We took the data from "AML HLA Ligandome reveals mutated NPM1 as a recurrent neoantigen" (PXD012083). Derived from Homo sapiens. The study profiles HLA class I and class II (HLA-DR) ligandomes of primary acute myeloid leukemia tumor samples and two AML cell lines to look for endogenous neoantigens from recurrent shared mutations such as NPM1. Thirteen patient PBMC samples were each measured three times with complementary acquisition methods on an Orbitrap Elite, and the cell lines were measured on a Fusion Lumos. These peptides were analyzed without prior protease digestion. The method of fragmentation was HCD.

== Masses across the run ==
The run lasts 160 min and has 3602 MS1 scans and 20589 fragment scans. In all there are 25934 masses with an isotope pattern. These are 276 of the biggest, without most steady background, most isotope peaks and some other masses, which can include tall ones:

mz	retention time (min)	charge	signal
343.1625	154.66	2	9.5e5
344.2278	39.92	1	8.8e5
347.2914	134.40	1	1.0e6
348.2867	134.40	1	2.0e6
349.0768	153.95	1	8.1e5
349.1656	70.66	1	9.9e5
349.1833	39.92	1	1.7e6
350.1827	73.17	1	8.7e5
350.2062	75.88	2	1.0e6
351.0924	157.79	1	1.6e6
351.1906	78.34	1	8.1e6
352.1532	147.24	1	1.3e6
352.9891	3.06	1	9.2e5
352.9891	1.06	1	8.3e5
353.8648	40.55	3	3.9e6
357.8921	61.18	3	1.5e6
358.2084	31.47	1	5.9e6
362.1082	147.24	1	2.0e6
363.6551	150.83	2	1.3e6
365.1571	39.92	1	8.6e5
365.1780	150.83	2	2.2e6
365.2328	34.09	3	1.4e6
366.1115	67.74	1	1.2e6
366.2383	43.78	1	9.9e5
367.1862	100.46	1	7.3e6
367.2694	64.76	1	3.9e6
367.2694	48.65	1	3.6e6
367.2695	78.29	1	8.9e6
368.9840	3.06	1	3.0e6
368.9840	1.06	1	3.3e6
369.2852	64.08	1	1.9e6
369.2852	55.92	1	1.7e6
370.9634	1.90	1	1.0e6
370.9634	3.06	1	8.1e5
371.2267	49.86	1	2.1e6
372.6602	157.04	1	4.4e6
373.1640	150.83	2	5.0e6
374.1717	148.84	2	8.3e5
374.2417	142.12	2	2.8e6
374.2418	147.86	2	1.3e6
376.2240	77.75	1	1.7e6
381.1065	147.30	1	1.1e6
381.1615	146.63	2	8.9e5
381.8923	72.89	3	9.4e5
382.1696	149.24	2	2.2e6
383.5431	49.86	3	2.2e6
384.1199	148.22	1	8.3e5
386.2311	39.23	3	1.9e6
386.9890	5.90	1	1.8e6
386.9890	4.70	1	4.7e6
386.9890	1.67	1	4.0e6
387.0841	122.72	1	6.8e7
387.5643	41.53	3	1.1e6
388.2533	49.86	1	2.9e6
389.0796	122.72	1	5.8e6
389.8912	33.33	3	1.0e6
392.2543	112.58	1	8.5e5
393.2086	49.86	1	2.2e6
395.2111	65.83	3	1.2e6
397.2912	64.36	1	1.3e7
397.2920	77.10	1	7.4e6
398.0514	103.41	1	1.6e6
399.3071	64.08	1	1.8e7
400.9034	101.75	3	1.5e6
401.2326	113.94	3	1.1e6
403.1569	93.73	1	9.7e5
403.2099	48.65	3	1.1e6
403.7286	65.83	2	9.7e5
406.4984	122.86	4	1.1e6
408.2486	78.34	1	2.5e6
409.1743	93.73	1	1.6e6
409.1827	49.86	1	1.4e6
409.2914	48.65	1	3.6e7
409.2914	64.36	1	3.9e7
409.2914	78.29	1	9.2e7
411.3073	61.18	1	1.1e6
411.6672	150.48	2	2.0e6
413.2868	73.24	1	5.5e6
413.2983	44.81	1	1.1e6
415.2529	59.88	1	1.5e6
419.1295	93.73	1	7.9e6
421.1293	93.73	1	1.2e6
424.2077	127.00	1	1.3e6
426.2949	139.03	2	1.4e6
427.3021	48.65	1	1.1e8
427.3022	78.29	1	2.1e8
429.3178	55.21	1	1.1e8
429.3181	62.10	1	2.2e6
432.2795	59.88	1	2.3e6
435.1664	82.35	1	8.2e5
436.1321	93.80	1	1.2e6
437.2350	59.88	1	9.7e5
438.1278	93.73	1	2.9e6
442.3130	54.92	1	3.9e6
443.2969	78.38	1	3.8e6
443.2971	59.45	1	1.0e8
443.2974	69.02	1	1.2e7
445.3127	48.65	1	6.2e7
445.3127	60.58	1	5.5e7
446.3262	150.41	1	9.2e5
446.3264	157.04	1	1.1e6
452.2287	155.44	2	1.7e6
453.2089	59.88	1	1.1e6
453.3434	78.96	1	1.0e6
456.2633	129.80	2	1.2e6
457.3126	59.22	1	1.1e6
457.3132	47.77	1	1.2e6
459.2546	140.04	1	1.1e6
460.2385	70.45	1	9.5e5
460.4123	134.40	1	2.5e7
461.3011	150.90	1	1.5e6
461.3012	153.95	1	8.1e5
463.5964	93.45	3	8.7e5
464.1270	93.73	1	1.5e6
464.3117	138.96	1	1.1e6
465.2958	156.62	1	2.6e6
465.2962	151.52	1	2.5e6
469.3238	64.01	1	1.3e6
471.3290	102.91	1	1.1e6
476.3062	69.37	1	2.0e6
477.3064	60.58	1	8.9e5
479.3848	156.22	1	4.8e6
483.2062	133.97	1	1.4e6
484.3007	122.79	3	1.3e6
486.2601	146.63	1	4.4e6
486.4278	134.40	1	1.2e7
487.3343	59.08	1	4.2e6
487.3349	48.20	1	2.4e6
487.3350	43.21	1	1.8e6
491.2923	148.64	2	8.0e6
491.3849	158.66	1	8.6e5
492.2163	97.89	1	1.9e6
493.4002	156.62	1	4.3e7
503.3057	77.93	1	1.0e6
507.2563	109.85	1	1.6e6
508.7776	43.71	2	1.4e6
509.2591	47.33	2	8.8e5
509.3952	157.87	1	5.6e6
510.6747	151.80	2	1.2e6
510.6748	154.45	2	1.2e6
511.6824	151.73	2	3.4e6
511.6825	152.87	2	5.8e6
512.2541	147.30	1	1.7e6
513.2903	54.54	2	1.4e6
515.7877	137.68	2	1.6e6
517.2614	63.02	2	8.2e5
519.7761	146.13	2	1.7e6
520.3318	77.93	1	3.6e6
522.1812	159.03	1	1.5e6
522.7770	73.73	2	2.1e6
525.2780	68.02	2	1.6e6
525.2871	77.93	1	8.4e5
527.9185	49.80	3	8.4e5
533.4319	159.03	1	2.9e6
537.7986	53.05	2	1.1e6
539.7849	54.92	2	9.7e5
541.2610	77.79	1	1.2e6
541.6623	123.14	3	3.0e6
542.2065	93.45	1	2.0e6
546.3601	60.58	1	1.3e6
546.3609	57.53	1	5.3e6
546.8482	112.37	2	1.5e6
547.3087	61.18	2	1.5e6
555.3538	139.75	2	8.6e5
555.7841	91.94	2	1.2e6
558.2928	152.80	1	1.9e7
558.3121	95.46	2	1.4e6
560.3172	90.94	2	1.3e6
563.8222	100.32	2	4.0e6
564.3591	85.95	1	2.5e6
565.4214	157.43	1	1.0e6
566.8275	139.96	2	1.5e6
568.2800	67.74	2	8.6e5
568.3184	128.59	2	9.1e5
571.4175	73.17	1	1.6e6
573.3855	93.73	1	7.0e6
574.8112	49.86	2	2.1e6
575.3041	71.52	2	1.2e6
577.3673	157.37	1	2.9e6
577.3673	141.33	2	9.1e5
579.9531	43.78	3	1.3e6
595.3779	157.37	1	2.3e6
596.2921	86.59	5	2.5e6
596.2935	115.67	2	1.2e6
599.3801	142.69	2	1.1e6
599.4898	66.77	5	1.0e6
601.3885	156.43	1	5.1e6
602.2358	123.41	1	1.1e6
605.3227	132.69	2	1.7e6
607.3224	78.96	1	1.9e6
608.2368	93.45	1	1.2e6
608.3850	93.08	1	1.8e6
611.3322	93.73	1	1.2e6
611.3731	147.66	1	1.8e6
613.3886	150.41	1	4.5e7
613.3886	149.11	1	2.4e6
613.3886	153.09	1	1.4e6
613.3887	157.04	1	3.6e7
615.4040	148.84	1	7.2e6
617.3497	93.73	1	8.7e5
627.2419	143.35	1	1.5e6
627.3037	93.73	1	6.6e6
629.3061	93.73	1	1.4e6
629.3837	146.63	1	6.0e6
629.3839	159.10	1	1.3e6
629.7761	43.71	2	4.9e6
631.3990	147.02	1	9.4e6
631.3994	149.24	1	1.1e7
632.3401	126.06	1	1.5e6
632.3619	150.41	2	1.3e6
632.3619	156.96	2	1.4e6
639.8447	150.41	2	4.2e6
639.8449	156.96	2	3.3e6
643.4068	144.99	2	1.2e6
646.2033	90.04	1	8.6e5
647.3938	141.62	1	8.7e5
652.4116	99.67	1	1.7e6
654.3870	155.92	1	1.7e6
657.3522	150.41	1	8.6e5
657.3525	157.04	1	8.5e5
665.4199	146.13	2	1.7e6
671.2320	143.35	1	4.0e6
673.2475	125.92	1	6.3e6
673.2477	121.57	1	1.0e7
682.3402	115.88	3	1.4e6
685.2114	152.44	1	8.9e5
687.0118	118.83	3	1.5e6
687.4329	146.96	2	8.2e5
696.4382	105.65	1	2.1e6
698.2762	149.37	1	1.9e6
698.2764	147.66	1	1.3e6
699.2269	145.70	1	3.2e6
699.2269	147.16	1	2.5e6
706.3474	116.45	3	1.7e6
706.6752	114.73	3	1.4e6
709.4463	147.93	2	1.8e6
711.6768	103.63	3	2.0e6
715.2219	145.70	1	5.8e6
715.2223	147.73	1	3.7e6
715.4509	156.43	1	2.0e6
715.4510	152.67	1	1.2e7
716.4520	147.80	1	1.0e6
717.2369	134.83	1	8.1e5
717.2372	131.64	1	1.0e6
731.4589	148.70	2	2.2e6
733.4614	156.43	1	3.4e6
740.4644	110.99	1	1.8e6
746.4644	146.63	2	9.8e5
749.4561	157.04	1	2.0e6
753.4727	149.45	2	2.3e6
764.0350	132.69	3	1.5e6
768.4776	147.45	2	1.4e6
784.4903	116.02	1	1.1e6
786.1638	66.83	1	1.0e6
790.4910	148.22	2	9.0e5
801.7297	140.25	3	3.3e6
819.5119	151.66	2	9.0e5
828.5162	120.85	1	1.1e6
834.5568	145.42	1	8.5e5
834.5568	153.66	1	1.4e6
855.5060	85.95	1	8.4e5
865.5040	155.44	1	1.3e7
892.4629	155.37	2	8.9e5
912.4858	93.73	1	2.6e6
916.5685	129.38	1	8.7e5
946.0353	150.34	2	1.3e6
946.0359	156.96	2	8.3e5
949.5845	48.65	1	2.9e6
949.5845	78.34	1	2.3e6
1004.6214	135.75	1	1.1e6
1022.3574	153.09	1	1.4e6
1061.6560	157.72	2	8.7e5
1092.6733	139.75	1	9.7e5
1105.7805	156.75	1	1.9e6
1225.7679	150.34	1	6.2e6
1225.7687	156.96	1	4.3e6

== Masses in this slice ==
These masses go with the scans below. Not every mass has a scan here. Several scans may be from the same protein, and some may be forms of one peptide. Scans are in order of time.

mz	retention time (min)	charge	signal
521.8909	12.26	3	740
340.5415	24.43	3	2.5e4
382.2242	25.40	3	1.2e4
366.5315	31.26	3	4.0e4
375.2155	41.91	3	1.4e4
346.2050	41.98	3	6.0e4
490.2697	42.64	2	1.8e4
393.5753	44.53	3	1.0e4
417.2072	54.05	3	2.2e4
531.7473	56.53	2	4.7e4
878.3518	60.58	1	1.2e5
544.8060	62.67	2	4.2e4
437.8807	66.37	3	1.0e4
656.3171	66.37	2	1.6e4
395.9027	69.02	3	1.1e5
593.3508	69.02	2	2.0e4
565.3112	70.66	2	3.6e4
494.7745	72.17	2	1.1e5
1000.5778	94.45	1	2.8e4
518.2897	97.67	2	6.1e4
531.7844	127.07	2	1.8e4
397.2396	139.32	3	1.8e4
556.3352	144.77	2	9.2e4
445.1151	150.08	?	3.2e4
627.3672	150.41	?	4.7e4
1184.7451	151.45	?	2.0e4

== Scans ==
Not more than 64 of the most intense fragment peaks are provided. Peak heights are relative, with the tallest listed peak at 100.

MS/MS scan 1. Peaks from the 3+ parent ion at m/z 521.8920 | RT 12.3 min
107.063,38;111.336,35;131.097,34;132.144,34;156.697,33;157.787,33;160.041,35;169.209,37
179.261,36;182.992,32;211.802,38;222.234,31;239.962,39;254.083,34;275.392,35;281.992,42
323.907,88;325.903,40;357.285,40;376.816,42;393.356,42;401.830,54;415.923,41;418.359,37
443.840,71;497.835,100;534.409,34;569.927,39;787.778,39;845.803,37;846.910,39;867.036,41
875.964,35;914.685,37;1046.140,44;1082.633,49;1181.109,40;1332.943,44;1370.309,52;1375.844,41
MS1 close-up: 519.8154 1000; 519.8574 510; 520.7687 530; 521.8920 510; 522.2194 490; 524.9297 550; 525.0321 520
Assigned peaks: nothing assigned
Putative peptide: unknown

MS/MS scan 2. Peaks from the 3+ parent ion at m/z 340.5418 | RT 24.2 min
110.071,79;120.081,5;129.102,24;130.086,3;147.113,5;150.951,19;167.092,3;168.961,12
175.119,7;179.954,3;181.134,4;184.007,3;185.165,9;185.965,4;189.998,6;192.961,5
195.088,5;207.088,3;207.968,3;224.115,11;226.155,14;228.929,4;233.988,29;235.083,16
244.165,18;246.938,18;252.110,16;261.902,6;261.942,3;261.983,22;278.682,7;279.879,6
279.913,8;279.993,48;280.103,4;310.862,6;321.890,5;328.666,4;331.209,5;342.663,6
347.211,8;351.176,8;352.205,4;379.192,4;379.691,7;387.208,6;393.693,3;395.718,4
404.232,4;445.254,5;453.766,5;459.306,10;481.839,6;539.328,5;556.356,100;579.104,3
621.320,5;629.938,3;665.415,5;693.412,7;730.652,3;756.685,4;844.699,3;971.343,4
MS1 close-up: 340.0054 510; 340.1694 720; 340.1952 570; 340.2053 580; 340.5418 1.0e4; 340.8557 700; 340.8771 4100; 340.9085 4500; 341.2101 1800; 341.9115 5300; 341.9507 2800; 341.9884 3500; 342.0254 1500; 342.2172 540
Assigned peaks: y5 556.356, imm(H) 110.071, y4 459.306, a2 185.165, y6++ 347.211, int VNH 351.176, y6 693.412, y5++ 278.682, y1 175.119, y3 331.209, y5-NH3 539.328, y8-NH3++ 445.254, y8++ 453.766, y7++ 404.232, y7-NH3++ 395.718
Putative peptide: IVNHPKVGR
Reliability: firm, 99%
Source protein: Double-stranded RNA-specific adenosine deaminase (ADAR, P55265)

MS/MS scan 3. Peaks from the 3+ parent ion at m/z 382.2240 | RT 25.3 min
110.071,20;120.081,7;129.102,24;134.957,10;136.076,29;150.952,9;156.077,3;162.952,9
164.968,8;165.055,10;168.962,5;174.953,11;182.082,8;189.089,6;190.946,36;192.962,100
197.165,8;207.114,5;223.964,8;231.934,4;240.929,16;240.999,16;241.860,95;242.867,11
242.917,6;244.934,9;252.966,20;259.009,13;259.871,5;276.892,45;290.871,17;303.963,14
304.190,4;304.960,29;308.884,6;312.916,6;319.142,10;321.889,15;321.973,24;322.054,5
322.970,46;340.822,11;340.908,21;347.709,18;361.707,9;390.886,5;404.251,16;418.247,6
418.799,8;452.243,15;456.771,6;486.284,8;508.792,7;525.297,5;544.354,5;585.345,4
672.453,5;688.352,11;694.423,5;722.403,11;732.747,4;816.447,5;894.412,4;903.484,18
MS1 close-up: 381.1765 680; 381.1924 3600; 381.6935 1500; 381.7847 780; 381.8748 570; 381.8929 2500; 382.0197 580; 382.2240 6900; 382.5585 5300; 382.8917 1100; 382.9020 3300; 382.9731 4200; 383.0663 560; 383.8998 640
Assigned peaks: imm(Y) 136.076, imm(H) 110.071, y7 903.484, y7++ 452.243, y5 688.352, y2 319.142, y1 182.082, y8++ 508.792, y6 816.447
Putative peptide: KISKNRVHY
Reliability: good, 90%
Source protein: PIN2/TERF1-interacting telomerase inhibitor 1 (PINX1, Q96BK5)

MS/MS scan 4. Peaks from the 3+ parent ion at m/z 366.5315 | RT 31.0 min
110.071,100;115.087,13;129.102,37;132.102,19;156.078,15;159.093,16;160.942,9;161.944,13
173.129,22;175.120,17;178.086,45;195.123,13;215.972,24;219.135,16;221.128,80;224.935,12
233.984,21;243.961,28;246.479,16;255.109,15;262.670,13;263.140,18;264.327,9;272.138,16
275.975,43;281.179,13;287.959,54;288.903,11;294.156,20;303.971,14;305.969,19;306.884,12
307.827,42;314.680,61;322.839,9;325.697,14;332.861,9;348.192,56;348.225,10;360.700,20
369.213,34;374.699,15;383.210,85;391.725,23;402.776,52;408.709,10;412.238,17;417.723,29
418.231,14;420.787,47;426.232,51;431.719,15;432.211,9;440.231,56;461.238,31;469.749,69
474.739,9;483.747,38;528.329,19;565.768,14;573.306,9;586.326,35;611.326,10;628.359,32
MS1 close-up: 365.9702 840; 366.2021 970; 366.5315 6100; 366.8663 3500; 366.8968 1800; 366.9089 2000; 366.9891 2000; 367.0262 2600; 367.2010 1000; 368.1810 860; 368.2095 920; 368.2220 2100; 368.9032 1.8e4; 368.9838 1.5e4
Assigned peaks: imm(H) 110.071, b6++ 383.210, b5++ 314.680, b7++ 440.231, b8++ 483.747, b5 628.359, y1 132.102, y2 219.135, b2 272.138, b2-NH3 255.109, b6-NH3++ 374.699, b7-NH3++ 431.719, b5-NH3 611.326, b8-H2O++ 474.739
Putative peptide: DRLSRHNSI
Reliability: firm, 98%
Source protein: E3 ubiquitin-protein ligase RNF38 (RNF38, Q9H0F5)

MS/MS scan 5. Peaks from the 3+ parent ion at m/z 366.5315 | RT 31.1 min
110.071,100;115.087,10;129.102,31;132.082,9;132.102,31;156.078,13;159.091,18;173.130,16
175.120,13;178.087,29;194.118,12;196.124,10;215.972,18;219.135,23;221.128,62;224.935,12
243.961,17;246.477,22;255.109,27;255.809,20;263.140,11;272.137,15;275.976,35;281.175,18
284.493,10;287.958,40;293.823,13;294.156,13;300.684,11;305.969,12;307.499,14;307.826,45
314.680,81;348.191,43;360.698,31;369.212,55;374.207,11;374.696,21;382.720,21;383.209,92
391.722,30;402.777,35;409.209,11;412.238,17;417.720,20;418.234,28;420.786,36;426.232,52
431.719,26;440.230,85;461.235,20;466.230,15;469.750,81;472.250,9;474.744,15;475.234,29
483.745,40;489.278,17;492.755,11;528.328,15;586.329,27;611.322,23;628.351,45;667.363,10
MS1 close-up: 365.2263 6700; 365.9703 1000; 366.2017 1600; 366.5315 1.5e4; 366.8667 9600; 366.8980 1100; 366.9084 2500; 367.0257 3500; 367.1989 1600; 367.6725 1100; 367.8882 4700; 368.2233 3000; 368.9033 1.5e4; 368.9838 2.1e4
The same precursor as scan 4 and at about the same time. Shared peaks include that scan's b2, b5, b5++, b6++, b7++, b8++, y1 and y2.
Assigned peaks: imm(H) 110.071, b6++ 383.209, b7++ 440.230, b5++ 314.680, b5 628.351, b8++ 483.745, y1 132.102, b8-NH3++ 475.234, b2-NH3 255.109, b7-NH3++ 431.719, b5-NH3 611.322, y2 219.135, b6-NH3++ 374.696, b8-H2O++ 474.744, b2 272.137, b6-H2O++ 374.207, b4 472.250
Putative peptide: DRLSRHNSI
Reliability: firm, 99%
Source protein: E3 ubiquitin-protein ligase RNF38 (RNF38, Q9H0F5)

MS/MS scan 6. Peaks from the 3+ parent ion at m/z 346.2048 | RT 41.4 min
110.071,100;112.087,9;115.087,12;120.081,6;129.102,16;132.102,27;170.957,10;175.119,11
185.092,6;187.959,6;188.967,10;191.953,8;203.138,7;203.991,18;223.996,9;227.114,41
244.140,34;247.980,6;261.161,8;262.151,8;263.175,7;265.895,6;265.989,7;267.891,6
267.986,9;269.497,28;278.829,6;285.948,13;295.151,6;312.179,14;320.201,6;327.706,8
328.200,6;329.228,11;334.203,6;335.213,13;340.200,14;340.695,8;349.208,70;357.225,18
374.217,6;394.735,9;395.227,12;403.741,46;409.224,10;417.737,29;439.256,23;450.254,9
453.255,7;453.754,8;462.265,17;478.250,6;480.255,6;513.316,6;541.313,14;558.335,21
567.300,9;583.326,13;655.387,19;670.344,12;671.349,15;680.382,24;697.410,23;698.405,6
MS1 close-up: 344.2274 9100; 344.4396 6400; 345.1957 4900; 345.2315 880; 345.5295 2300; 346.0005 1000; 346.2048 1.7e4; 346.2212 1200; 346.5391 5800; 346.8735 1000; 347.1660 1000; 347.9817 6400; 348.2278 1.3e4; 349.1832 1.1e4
Assigned peaks: imm(H) 110.071, b6++ 349.208, b2-NH3 227.114, b2 244.140, b7++ 417.737, y1 132.102, y6 680.382, b6 697.410, b3 357.225, y3 340.200, b5 541.313, y5 583.326, a3 329.228, b7-NH3++ 409.224, imm(R-NH3) 112.087, b8++ 13C 453.754, b5-H2O++ 262.151, y6++ 340.695, b8++ 453.255, y2 203.138, int PSRH 478.250, int PS 185.092, a5 513.316
Putative peptide: SRLPSRHAL
Reliability: firm, 99%
Source protein: Caspase recruitment domain-containing protein 19 (CARD19, Q96LW7)

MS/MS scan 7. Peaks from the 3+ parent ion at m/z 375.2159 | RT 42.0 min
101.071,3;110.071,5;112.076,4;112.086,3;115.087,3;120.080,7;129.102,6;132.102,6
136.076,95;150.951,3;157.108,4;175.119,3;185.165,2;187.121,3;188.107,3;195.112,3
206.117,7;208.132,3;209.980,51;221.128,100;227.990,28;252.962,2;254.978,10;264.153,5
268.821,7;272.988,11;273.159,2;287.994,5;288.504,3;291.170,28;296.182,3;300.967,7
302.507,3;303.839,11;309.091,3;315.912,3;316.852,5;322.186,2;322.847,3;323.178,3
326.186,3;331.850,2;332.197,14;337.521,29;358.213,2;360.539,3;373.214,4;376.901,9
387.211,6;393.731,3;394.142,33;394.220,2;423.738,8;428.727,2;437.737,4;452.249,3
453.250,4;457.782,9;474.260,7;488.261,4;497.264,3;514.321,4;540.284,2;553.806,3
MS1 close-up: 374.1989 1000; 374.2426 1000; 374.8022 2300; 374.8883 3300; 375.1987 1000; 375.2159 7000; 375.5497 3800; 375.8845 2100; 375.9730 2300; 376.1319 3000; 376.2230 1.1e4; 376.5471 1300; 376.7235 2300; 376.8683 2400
Assigned peaks: nothing assigned
Putative peptide: unidentified

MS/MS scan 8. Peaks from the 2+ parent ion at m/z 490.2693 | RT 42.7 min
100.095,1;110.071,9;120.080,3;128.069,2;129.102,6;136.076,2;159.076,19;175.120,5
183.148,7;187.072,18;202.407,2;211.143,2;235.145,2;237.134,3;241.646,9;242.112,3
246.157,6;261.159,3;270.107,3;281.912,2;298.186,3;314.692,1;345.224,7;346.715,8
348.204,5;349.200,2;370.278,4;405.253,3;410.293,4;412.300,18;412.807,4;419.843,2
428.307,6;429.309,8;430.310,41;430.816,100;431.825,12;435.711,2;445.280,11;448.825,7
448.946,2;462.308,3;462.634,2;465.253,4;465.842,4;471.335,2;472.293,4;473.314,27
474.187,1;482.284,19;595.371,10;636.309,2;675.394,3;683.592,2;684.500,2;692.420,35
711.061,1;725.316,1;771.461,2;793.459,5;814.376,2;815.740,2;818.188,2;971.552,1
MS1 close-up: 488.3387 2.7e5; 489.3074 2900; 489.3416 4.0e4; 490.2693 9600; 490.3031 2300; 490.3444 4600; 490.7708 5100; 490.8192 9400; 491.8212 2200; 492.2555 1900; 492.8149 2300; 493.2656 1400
Assigned peaks: y6 692.420, a2 159.076, y4 482.284, b2 187.072, y5 595.371, y4++ 241.646, imm(H) 110.071, y6++ 346.715, y3 345.224, y2 246.157, int PLH 348.204, y1 175.120, y4-NH3 465.253, y5++ 298.186, y6-NH3 675.394, b3-H2O 270.107
Putative peptide: DATPLHVAR
Reliability: firm, 99%
Source protein: Coiled-coil domain-containing protein R3HCC1L (R3HCC1L, Q7Z5L2)

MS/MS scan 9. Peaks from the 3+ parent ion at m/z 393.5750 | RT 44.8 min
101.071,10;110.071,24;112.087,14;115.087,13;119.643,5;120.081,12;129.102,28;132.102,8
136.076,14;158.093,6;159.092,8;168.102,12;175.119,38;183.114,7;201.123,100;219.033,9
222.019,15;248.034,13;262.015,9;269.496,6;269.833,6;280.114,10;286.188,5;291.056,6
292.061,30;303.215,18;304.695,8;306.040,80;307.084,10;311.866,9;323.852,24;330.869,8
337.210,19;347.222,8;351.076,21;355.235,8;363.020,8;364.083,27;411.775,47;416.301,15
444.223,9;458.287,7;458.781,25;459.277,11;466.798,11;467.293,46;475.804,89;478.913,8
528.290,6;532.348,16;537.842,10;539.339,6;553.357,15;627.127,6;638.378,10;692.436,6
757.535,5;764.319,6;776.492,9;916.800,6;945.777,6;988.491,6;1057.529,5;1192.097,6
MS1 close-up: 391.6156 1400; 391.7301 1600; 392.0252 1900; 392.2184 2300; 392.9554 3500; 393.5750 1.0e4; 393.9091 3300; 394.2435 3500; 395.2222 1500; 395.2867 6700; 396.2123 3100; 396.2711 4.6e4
Assigned peaks: a2 201.123, y7++ 475.804, y6++ 411.775, y7-NH3++ 467.293, y1 175.119, imm(H) 110.071, y2 303.215, y8++ 532.348, y3 416.301, y4 553.357, imm(R-NH3) 112.087, imm(Q) 101.071, y5++ 355.235, y5-NH3 692.436, y1-NH3 158.093, y2-NH3 286.188
Putative peptide: DLQLRHIKR
Reliability: firm, 99%
Source protein: BEN domain-containing protein 5 (BEND5, Q7L4P6)

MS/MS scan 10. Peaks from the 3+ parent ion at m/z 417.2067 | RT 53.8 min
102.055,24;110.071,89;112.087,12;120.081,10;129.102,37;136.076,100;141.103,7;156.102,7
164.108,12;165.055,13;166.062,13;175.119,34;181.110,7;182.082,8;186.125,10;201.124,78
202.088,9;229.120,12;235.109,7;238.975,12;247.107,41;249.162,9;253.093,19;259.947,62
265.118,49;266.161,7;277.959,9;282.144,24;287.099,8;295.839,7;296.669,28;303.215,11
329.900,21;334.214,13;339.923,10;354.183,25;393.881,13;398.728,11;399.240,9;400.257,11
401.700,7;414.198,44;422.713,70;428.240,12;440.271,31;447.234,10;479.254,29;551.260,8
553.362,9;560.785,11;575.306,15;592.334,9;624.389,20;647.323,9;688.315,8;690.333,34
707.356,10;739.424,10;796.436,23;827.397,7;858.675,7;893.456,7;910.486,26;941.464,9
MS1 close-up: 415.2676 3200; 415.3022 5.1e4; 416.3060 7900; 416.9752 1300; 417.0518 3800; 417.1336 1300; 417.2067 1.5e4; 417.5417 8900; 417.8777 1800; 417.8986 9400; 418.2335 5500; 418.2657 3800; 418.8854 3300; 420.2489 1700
Assigned peaks: imm(Y) 136.076, imm(H) 110.071, y6++ 422.713, a2 265.118, y6-NH3++ 414.198, y1 175.119, y5-NH3 690.333, y7++ 479.254, y4++ 296.669, y5++ 354.183, y6+++ 282.144, a1 102.055, int HD 253.093, y4-NH3 575.306, imm(R-NH3) 112.087, y3-NH3 428.240, y8++ 560.785, y5 707.356, imm(F) 120.081, y4 592.334, y6-NH3 827.397
Putative peptide: EYIHDFNRR
Reliability: firm, 99%
Source protein: Chromodomain Y-like protein (CDYL, Q9Y232)
Probable second peptide in the scan: DIINGDAIHKR, 3+, precursor 417.90. Ions: b2 229.120, y2 303.215, y3 440.271, y6 739.424, y7 796.436, y8 910.486

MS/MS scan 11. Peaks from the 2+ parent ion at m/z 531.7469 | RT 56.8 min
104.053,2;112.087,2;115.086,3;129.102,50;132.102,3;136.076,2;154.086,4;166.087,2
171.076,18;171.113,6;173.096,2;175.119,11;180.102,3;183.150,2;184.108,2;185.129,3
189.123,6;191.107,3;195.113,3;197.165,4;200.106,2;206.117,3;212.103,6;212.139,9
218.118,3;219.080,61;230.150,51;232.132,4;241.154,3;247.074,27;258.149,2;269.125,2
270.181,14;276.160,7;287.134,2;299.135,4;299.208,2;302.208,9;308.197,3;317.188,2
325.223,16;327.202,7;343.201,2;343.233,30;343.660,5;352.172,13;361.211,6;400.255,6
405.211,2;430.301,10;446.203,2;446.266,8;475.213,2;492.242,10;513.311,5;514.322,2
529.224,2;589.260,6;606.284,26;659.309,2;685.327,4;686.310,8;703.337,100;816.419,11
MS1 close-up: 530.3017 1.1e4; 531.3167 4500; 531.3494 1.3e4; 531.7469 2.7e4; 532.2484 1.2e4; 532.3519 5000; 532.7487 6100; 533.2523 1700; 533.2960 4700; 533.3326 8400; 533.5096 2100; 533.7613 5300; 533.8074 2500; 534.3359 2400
Assigned peaks: y6 703.337, a2 219.080, b2 247.074, y5 606.284, y6++ 352.172, y7 816.419, y1 175.119, y4 492.242, y6-NH3 686.310, int PN 212.103, y5-NH3 589.260, y6-NH3++ 343.660, y6-H2O 685.327, int PNS 299.135, int PN-CO 184.108, imm(R-NH3) 112.087, y3 405.211, y4-NH3 475.213, imm(M) 104.053, int PNSTE 529.224, y2-NH3 287.134
Putative peptide: DMLPNSTER
Reliability: firm, 99%
Source protein: Poly(rC)-binding protein 2 (PCBP2, Q15366) (or a close relative)

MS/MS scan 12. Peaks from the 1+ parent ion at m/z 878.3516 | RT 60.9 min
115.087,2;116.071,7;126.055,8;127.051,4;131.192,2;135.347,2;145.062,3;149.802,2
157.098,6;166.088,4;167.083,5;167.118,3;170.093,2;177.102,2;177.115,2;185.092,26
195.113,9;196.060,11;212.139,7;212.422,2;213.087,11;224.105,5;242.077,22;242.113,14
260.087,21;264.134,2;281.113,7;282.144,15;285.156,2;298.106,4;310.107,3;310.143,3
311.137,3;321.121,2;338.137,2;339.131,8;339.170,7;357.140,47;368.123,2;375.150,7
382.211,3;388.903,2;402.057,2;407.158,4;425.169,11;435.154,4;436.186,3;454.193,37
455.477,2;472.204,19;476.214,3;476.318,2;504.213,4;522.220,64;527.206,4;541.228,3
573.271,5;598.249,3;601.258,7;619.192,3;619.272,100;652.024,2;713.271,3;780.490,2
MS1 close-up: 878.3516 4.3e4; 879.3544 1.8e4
Assigned peaks: b5 454.193, a2 185.092, int SGD-H2O 242.077, int SGD 260.087, a3 282.144, int PGS 242.113, b2 213.087, y4 425.169, y2 281.113, int PGS-H2O 224.105, y1 166.088, y4-H2O 407.158, b3 310.143, b7 598.249, b6 541.228, b8 713.271, b5-H2O 436.186, y3 338.137
Putative peptide: [-17.0265]-QTPGSSGDF
Reliability: firm, 99%
Source protein: Oncoprotein-induced transcript 3 protein (OIT3, Q8WWZ8)

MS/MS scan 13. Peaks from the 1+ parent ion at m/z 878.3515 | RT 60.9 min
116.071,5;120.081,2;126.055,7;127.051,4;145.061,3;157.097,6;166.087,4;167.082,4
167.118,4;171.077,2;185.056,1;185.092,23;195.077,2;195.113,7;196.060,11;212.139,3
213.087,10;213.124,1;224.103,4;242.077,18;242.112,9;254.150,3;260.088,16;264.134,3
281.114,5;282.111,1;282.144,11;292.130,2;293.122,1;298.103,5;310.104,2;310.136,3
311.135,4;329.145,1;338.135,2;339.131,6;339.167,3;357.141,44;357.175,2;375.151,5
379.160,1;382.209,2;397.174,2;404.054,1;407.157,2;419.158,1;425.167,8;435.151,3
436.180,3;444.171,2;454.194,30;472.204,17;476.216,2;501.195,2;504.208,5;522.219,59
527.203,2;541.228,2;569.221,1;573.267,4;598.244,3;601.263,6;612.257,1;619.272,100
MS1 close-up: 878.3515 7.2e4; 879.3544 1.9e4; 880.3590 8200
The same precursor as scan 12 and at about the same time. Recurring here: that scan's b3, b5, b6, b7, y1, y2, y3 and y4.
Assigned peaks: b5 454.194, a2 185.092, int SGD-H2O 242.077, int SGD 260.088, a3 282.144, b2 213.087, int PGS 242.112, y4 425.167, y2 281.114, int PGS-H2O 224.103, y1 166.087, b5-H2O 436.180, b7 598.244, b3 310.136, y4-H2O 407.157, y3 338.135, b6 541.228, imm(F) 120.081, int PGSSGD 501.195, int PGSS 329.145, y6 569.221
Putative peptide: [-17.0265]-QTPGSSGDF
Reliability: firm, 98%
Source protein: Oncoprotein-induced transcript 3 protein (OIT3, Q8WWZ8)

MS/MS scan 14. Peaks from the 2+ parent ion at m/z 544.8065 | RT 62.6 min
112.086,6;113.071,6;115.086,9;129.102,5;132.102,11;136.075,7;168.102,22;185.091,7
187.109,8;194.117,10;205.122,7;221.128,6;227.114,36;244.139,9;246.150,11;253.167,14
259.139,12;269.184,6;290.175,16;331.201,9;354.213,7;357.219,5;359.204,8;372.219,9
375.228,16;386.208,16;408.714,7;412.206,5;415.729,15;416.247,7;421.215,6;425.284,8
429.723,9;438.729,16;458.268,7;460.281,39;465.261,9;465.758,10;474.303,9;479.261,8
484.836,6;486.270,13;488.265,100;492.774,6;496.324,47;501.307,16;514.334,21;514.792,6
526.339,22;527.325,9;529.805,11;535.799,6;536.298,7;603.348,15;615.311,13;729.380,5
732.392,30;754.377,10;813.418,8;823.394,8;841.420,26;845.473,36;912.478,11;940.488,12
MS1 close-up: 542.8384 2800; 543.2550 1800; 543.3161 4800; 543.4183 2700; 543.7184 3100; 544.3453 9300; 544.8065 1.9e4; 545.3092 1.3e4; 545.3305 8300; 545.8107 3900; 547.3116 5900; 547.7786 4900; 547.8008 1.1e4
Assigned peaks: b2-NH3 227.114, y7 845.473, y6 732.392, b7-NH3 841.420, b6++ 386.208, y5 603.348, b5 615.311, b4 486.270, b8-NH3 940.488, y1 132.102, b6-NH3 754.377, b7++ 429.723, y4 474.303, b2 244.139, b8++ 479.261, parent-NH3++ 536.298, y8-NH3++ 492.774, imm(R-NH3) 112.086, parent-H2O++ 535.799, b7-NH3++ 421.215, b3 357.219
Putative peptide: SRLEERSVL
Reliability: firm, 99%
Source protein: Protein unc-45 homolog A (UNC45A, Q9H3U1)

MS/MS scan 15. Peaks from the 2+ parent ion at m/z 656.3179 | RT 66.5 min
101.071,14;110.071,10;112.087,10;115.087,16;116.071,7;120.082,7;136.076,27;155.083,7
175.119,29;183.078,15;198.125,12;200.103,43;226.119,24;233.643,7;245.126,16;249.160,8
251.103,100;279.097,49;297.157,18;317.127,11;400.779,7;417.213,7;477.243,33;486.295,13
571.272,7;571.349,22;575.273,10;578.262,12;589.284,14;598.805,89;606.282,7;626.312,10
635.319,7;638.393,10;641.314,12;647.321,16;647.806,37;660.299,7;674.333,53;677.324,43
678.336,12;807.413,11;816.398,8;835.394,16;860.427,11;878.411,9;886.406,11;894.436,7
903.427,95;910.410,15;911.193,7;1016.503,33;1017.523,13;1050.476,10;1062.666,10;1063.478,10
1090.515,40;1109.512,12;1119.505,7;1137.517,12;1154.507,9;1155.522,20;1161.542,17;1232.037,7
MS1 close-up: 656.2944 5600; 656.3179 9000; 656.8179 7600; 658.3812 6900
Assigned peaks: a2 251.103, y8-NH3 903.427, y10++ 598.805, b2 279.097, y6 677.324, parent-NH3++ 647.806, y9-NH3 1016.503, y4 477.243, y1 175.119, imm(Y) 136.076, parent-H2O++ 647.321, b7 835.394, y2-NH3 245.126, imm(Q) 101.071, b10 1137.517, b9 1050.476, imm(R-NH3) 112.087, y7-NH3 816.398, y5 606.282, y7++ 417.213, b5 635.319, y6-NH3 660.299, b10-H2O 1119.505
Putative peptide: DYISRAESQSR
Reliability: firm, 99%
Source protein: RNA-binding protein FXR1 (FXR1, P51114) (or a close relative)

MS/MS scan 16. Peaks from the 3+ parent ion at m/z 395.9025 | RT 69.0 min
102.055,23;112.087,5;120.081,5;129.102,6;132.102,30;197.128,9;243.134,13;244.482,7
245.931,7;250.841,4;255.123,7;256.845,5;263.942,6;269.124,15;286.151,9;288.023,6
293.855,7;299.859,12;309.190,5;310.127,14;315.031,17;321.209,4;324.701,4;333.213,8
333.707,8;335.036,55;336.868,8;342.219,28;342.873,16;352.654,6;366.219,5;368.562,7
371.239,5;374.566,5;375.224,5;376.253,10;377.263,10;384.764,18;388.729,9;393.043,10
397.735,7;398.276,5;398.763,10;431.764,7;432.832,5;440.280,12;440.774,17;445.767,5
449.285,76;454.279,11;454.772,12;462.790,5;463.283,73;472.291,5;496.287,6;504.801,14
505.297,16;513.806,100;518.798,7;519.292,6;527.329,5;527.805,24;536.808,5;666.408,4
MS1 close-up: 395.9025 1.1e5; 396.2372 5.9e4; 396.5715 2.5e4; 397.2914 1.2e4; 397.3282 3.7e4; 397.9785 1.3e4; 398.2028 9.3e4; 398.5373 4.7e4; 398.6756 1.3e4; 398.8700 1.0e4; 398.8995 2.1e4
Assigned peaks: b7++ 463.283, y1 132.102, b5++ 342.219, b8++ 527.805, a1 102.055, b2-NH3 269.124, y2-H2O 243.134, b7-NH3++ 454.772, b7-H2O++ 454.279, b6++ 398.763, b2 286.151, b5-NH3++ 333.707, b5-H2O++ 333.213, b8-H2O++ 518.798, b8-NH3++ 519.292, b4 527.329, a3 371.239, imm(R-NH3) 112.087, b5-NH3 666.408
Putative peptide: ERIKRLEEL
Reliability: good, 95%
Source protein: Eukaryotic translation initiation factor 5B (EIF5B, O60841)

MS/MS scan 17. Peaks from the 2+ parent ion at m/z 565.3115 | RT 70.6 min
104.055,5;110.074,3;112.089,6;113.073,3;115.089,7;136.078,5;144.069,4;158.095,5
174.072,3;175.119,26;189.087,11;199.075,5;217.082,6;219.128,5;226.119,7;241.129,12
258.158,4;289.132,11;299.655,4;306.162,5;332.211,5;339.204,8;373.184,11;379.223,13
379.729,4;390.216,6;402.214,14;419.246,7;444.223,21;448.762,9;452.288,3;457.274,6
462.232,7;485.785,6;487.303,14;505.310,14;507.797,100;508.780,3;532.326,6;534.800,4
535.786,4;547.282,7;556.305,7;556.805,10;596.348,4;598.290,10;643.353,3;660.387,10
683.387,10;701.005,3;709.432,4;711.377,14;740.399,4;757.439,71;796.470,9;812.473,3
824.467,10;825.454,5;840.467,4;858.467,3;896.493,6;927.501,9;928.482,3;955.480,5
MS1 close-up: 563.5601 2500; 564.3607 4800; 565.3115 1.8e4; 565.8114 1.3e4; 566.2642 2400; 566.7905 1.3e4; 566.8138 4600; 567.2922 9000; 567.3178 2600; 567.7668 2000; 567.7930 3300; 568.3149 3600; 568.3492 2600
Assigned peaks: y8++ 507.797, y6 757.439, y1 175.119, y3-NH3 402.214, b6 711.377, y6++ 379.223, b3 373.184, y2-NH3 289.132, a2 189.087, b5 598.290, b7 824.467, y5 660.387, a6 683.387, a7 796.470, y7-NH3++ 448.762, int PQL 339.204, int PQ 226.119, parent-H2O++ 556.305, y3 419.246, b2 217.082, y4 532.326, y7++ 457.274, imm(M) 104.055, y2 306.162, int TR 258.158, b5++ 299.655, int PQLL 452.288, y5-NH3 643.353
Putative peptide: DTRPQLLMR
Reliability: firm, 99%
Source protein: Integrin beta-2 (ITGB2, P05107)

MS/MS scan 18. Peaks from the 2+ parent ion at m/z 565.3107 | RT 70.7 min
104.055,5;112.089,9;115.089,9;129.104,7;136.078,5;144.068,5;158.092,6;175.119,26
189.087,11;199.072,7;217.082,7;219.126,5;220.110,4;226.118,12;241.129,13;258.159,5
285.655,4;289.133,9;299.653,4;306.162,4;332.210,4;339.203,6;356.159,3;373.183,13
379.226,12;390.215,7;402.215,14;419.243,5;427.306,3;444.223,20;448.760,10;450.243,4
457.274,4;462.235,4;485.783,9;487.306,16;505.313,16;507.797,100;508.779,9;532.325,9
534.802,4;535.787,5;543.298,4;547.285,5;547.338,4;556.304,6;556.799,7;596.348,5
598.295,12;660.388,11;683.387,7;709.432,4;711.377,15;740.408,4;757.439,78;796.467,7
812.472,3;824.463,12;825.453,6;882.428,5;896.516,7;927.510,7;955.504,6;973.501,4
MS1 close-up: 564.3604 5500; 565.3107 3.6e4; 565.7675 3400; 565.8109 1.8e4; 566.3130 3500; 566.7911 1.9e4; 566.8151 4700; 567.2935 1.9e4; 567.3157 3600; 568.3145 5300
The same precursor as scan 17 and at about the same time. Recurring here: scan 17's y2, y3, y4, y5, y6, y6++, y7++ and y8++.
Assigned peaks: y8++ 507.797, y6 757.439, y1 175.119, b6 711.377, y3-NH3 402.215, b3 373.183, b7 824.463, y6++ 379.226, b5 598.295, int PQ 226.118, y5 660.388, a2 189.087, y7-NH3++ 448.760, y4 532.325, y2-NH3 289.133, a8 927.510, parent-NH3++ 556.799, a7 796.467, b2 217.082, a6 683.387, b2-H2O 199.072, y7-NH3 896.516, parent-H2O++ 556.304, b8 955.504, int PQL 339.203, y1-NH3 158.092, imm(M) 104.055, int TR 258.159, y3 419.243, b5++ 299.653, y6-NH3 740.408, y2 306.162, y7++ 457.274, b3-NH3 356.159
Putative peptide: DTRPQLLMR
Reliability: firm, 99%
Source protein: Integrin beta-2 (ITGB2, P05107)

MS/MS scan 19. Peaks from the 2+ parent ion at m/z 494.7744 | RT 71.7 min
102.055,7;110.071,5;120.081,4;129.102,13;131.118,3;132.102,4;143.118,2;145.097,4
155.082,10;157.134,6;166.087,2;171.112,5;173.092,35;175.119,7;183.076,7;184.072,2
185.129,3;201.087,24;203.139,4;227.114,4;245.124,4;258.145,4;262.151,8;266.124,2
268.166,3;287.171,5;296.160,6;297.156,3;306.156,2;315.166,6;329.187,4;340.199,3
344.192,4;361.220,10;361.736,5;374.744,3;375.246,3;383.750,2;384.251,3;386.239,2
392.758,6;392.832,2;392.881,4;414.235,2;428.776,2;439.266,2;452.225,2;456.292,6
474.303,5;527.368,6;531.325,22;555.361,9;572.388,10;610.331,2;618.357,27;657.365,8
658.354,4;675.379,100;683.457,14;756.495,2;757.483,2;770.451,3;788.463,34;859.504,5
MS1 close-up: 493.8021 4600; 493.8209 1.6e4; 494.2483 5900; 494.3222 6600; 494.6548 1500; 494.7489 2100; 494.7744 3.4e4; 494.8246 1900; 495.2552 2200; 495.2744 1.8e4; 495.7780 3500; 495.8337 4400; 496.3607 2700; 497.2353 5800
Assigned peaks: y7 675.379, a2 173.092, y8 788.463, y6 618.357, b2 201.087, y5 531.325, y3 361.220, y7-H2O 657.365, y2 262.151, y1 175.119, a1 102.055, b2-H2O 183.076, int AL-CO 157.134, int LGSG 315.166, b3-H2O 296.160, y4-H2O 456.292, y9 859.504, y4 474.303, int LG 171.112, y7-H2O++ 329.187, y2-NH3 245.124, int LGS 258.145, y7-NH3 658.354, y3-NH3 344.192, int AL 185.129, y8-H2O 770.451, int LG-CO 143.118
Putative peptide: EALGSGLVSR
Reliability: firm, 99%
Source protein: Delta(3,5)-Delta(2,4)-dienoyl-CoA isomerase, mitochondrial (ECH1, Q13011)

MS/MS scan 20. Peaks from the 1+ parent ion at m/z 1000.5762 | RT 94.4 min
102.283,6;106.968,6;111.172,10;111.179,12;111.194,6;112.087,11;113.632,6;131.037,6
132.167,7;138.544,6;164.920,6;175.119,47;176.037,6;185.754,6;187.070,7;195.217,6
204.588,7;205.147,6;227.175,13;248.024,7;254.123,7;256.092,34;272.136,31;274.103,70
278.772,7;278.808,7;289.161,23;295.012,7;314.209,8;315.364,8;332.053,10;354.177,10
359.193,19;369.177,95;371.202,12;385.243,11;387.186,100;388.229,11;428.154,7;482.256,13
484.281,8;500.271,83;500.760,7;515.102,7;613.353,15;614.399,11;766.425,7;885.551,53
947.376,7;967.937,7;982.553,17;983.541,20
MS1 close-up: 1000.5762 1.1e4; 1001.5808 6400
Assigned peaks: b4 387.186, b4-H2O 369.177, b5 500.271, b3 274.103, y8 885.551, y1 175.119, y2 289.161, a4 359.193, b6 613.353, int LL 227.175, b5-H2O 482.256, int ASLL 385.243, imm(R-NH3) 112.087, y5 614.399, y3 388.229, int SLL 314.209, b2 187.070
Putative peptide: DASLLIVNR
Reliability: firm, 99%
Source protein: E3 ubiquitin-protein ligase BRE1A (RNF20, Q5VTR2)

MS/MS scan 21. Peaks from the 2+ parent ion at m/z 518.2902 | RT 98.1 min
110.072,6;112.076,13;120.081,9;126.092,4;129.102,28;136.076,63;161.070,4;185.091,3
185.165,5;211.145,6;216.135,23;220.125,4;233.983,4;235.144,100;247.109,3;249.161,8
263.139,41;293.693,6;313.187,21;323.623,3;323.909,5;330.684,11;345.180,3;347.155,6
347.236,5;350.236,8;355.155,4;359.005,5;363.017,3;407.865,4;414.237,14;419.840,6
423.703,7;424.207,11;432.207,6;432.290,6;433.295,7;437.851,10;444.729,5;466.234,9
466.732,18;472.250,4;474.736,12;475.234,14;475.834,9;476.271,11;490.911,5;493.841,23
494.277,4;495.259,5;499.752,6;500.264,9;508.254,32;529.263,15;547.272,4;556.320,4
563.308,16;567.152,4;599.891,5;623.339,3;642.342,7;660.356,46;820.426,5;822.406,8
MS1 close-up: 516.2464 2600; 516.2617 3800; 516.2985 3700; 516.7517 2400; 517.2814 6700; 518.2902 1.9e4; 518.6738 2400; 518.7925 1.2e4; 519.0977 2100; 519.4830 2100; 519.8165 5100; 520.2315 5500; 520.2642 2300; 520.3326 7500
Assigned peaks: nothing assigned
Putative peptide: not identified

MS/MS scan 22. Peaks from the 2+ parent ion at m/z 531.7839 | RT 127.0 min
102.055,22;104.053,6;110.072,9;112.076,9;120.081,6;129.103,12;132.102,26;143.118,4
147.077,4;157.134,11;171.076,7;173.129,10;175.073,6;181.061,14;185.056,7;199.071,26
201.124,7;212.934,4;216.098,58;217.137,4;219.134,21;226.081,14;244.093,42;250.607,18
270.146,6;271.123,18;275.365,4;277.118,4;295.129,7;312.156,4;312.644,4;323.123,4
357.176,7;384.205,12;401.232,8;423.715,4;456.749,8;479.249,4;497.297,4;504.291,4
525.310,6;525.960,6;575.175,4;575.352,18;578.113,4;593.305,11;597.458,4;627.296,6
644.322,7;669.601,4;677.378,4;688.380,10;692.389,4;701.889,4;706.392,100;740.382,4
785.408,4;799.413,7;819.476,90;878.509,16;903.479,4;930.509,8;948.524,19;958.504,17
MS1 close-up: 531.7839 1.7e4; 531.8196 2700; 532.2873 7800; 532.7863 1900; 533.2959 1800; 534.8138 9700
Assigned peaks: y6 706.392, y7 819.476, a2 216.098, b2 244.093, y1 132.102, imm(E) 102.055, y2 219.134, y8 948.524, y5 575.352, b2-H2O 226.081, y6-H2O 688.380, int IMR 401.232, y8-H2O 930.509, b5 644.322, b3 357.176, y2-H2O 201.124, int SS 175.073, imm(M) 104.053, b5-NH3 627.296, b6-NH3 740.382, int SS-CO 147.077
Putative peptide: NEIMRLSSL
Reliability: good, 90%
Alternatives: GGELMSRLLS (speculative, 5%)
Another sequence also explains some of the peaks.
Source protein: Thyroid receptor-interacting protein 11 (TRIP11, Q15643)

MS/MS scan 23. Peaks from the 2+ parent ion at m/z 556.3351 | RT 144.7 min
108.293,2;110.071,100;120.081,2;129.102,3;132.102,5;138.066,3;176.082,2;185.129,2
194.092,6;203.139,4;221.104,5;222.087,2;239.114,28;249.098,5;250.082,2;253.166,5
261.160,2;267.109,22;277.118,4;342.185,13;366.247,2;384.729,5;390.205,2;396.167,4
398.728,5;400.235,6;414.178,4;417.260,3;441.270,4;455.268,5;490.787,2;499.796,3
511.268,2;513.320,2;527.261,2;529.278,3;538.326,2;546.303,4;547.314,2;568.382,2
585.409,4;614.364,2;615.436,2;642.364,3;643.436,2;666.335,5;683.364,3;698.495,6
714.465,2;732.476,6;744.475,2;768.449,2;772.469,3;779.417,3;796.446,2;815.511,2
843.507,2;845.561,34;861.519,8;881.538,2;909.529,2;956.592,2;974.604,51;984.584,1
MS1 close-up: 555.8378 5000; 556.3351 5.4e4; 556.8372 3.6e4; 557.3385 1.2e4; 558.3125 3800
Assigned peaks: imm(H) 110.071, y8 974.604, y7 845.561, a2 239.114, b2 267.109, b5++ 342.185, y6 698.495, y1 132.102, b2-H2O 249.098, b5-NH3 666.335, b7++ 455.268, b6++ 398.728, y5 585.409, y2 203.139, int EFLR 546.303, b3-H2O 396.167, int EF 277.118, b3 414.178, int FLR 417.260, b6-NH3 779.417, b5 683.364, y8-H2O 956.592, imm(F) 120.081, b6 796.446, a7 881.538, b4 527.261, int FL 261.160, b8++ 490.787, a6 768.449, b7 909.529, int EFL 390.205, y5-NH3 568.382, y2-H2O 185.129
Putative peptide: HEFLRLLAL
Reliability: firm, 99%
Source protein: Probable phospholipid-transporting ATPase IM (ATP8B4, Q8TF62)

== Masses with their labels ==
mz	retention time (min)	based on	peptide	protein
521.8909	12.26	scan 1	unassigned	-
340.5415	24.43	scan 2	IVNHPKVGR	ADAR
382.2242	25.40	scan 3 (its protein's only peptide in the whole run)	KISKNRVHY	PINX1 (rests on one peptide)
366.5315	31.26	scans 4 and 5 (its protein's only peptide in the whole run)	DRLSRHNSI	RNF38 (rests on one peptide)
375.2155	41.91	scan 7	unassigned	-
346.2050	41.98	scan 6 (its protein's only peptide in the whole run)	SRLPSRHAL	CARD19 (rests on one peptide)
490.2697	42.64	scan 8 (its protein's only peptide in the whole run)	DATPLHVAR	R3HCC1L (rests on one peptide)
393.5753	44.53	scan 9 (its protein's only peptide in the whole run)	DLQLRHIKR	BEND5 (rests on one peptide)
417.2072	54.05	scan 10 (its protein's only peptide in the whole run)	EYIHDFNRR	CDYL (rests on one peptide)
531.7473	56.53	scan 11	DMLPNSTER	PCBP2 (or a close relative)
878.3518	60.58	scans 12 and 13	[-17.0265]-QTPGSSGDF	OIT3
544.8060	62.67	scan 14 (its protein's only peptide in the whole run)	SRLEERSVL	UNC45A (rests on one peptide)
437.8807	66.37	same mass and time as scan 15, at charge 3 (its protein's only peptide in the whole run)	DYISRAESQSR	FXR1 (or a close relative) (rests on one peptide)
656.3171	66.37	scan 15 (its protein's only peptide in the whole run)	DYISRAESQSR	FXR1 (or a close relative) (rests on one peptide)
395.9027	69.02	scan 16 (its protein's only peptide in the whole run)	ERIKRLEEL	EIF5B (rests on one peptide)
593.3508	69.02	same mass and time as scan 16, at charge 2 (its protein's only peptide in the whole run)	ERIKRLEEL	EIF5B (rests on one peptide)
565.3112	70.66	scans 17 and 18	DTRPQLLMR	ITGB2
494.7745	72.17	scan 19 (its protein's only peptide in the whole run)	EALGSGLVSR	ECH1 (rests on one peptide)
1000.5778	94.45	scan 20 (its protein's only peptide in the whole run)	DASLLIVNR	RNF20 (rests on one peptide)
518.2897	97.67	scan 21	unassigned	-
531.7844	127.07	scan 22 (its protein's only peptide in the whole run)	NEIMRLSSL	TRIP11 (rests on one peptide)
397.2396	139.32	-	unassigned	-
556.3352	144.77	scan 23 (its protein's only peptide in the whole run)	HEFLRLLAL	ATP8B4 (rests on one peptide)
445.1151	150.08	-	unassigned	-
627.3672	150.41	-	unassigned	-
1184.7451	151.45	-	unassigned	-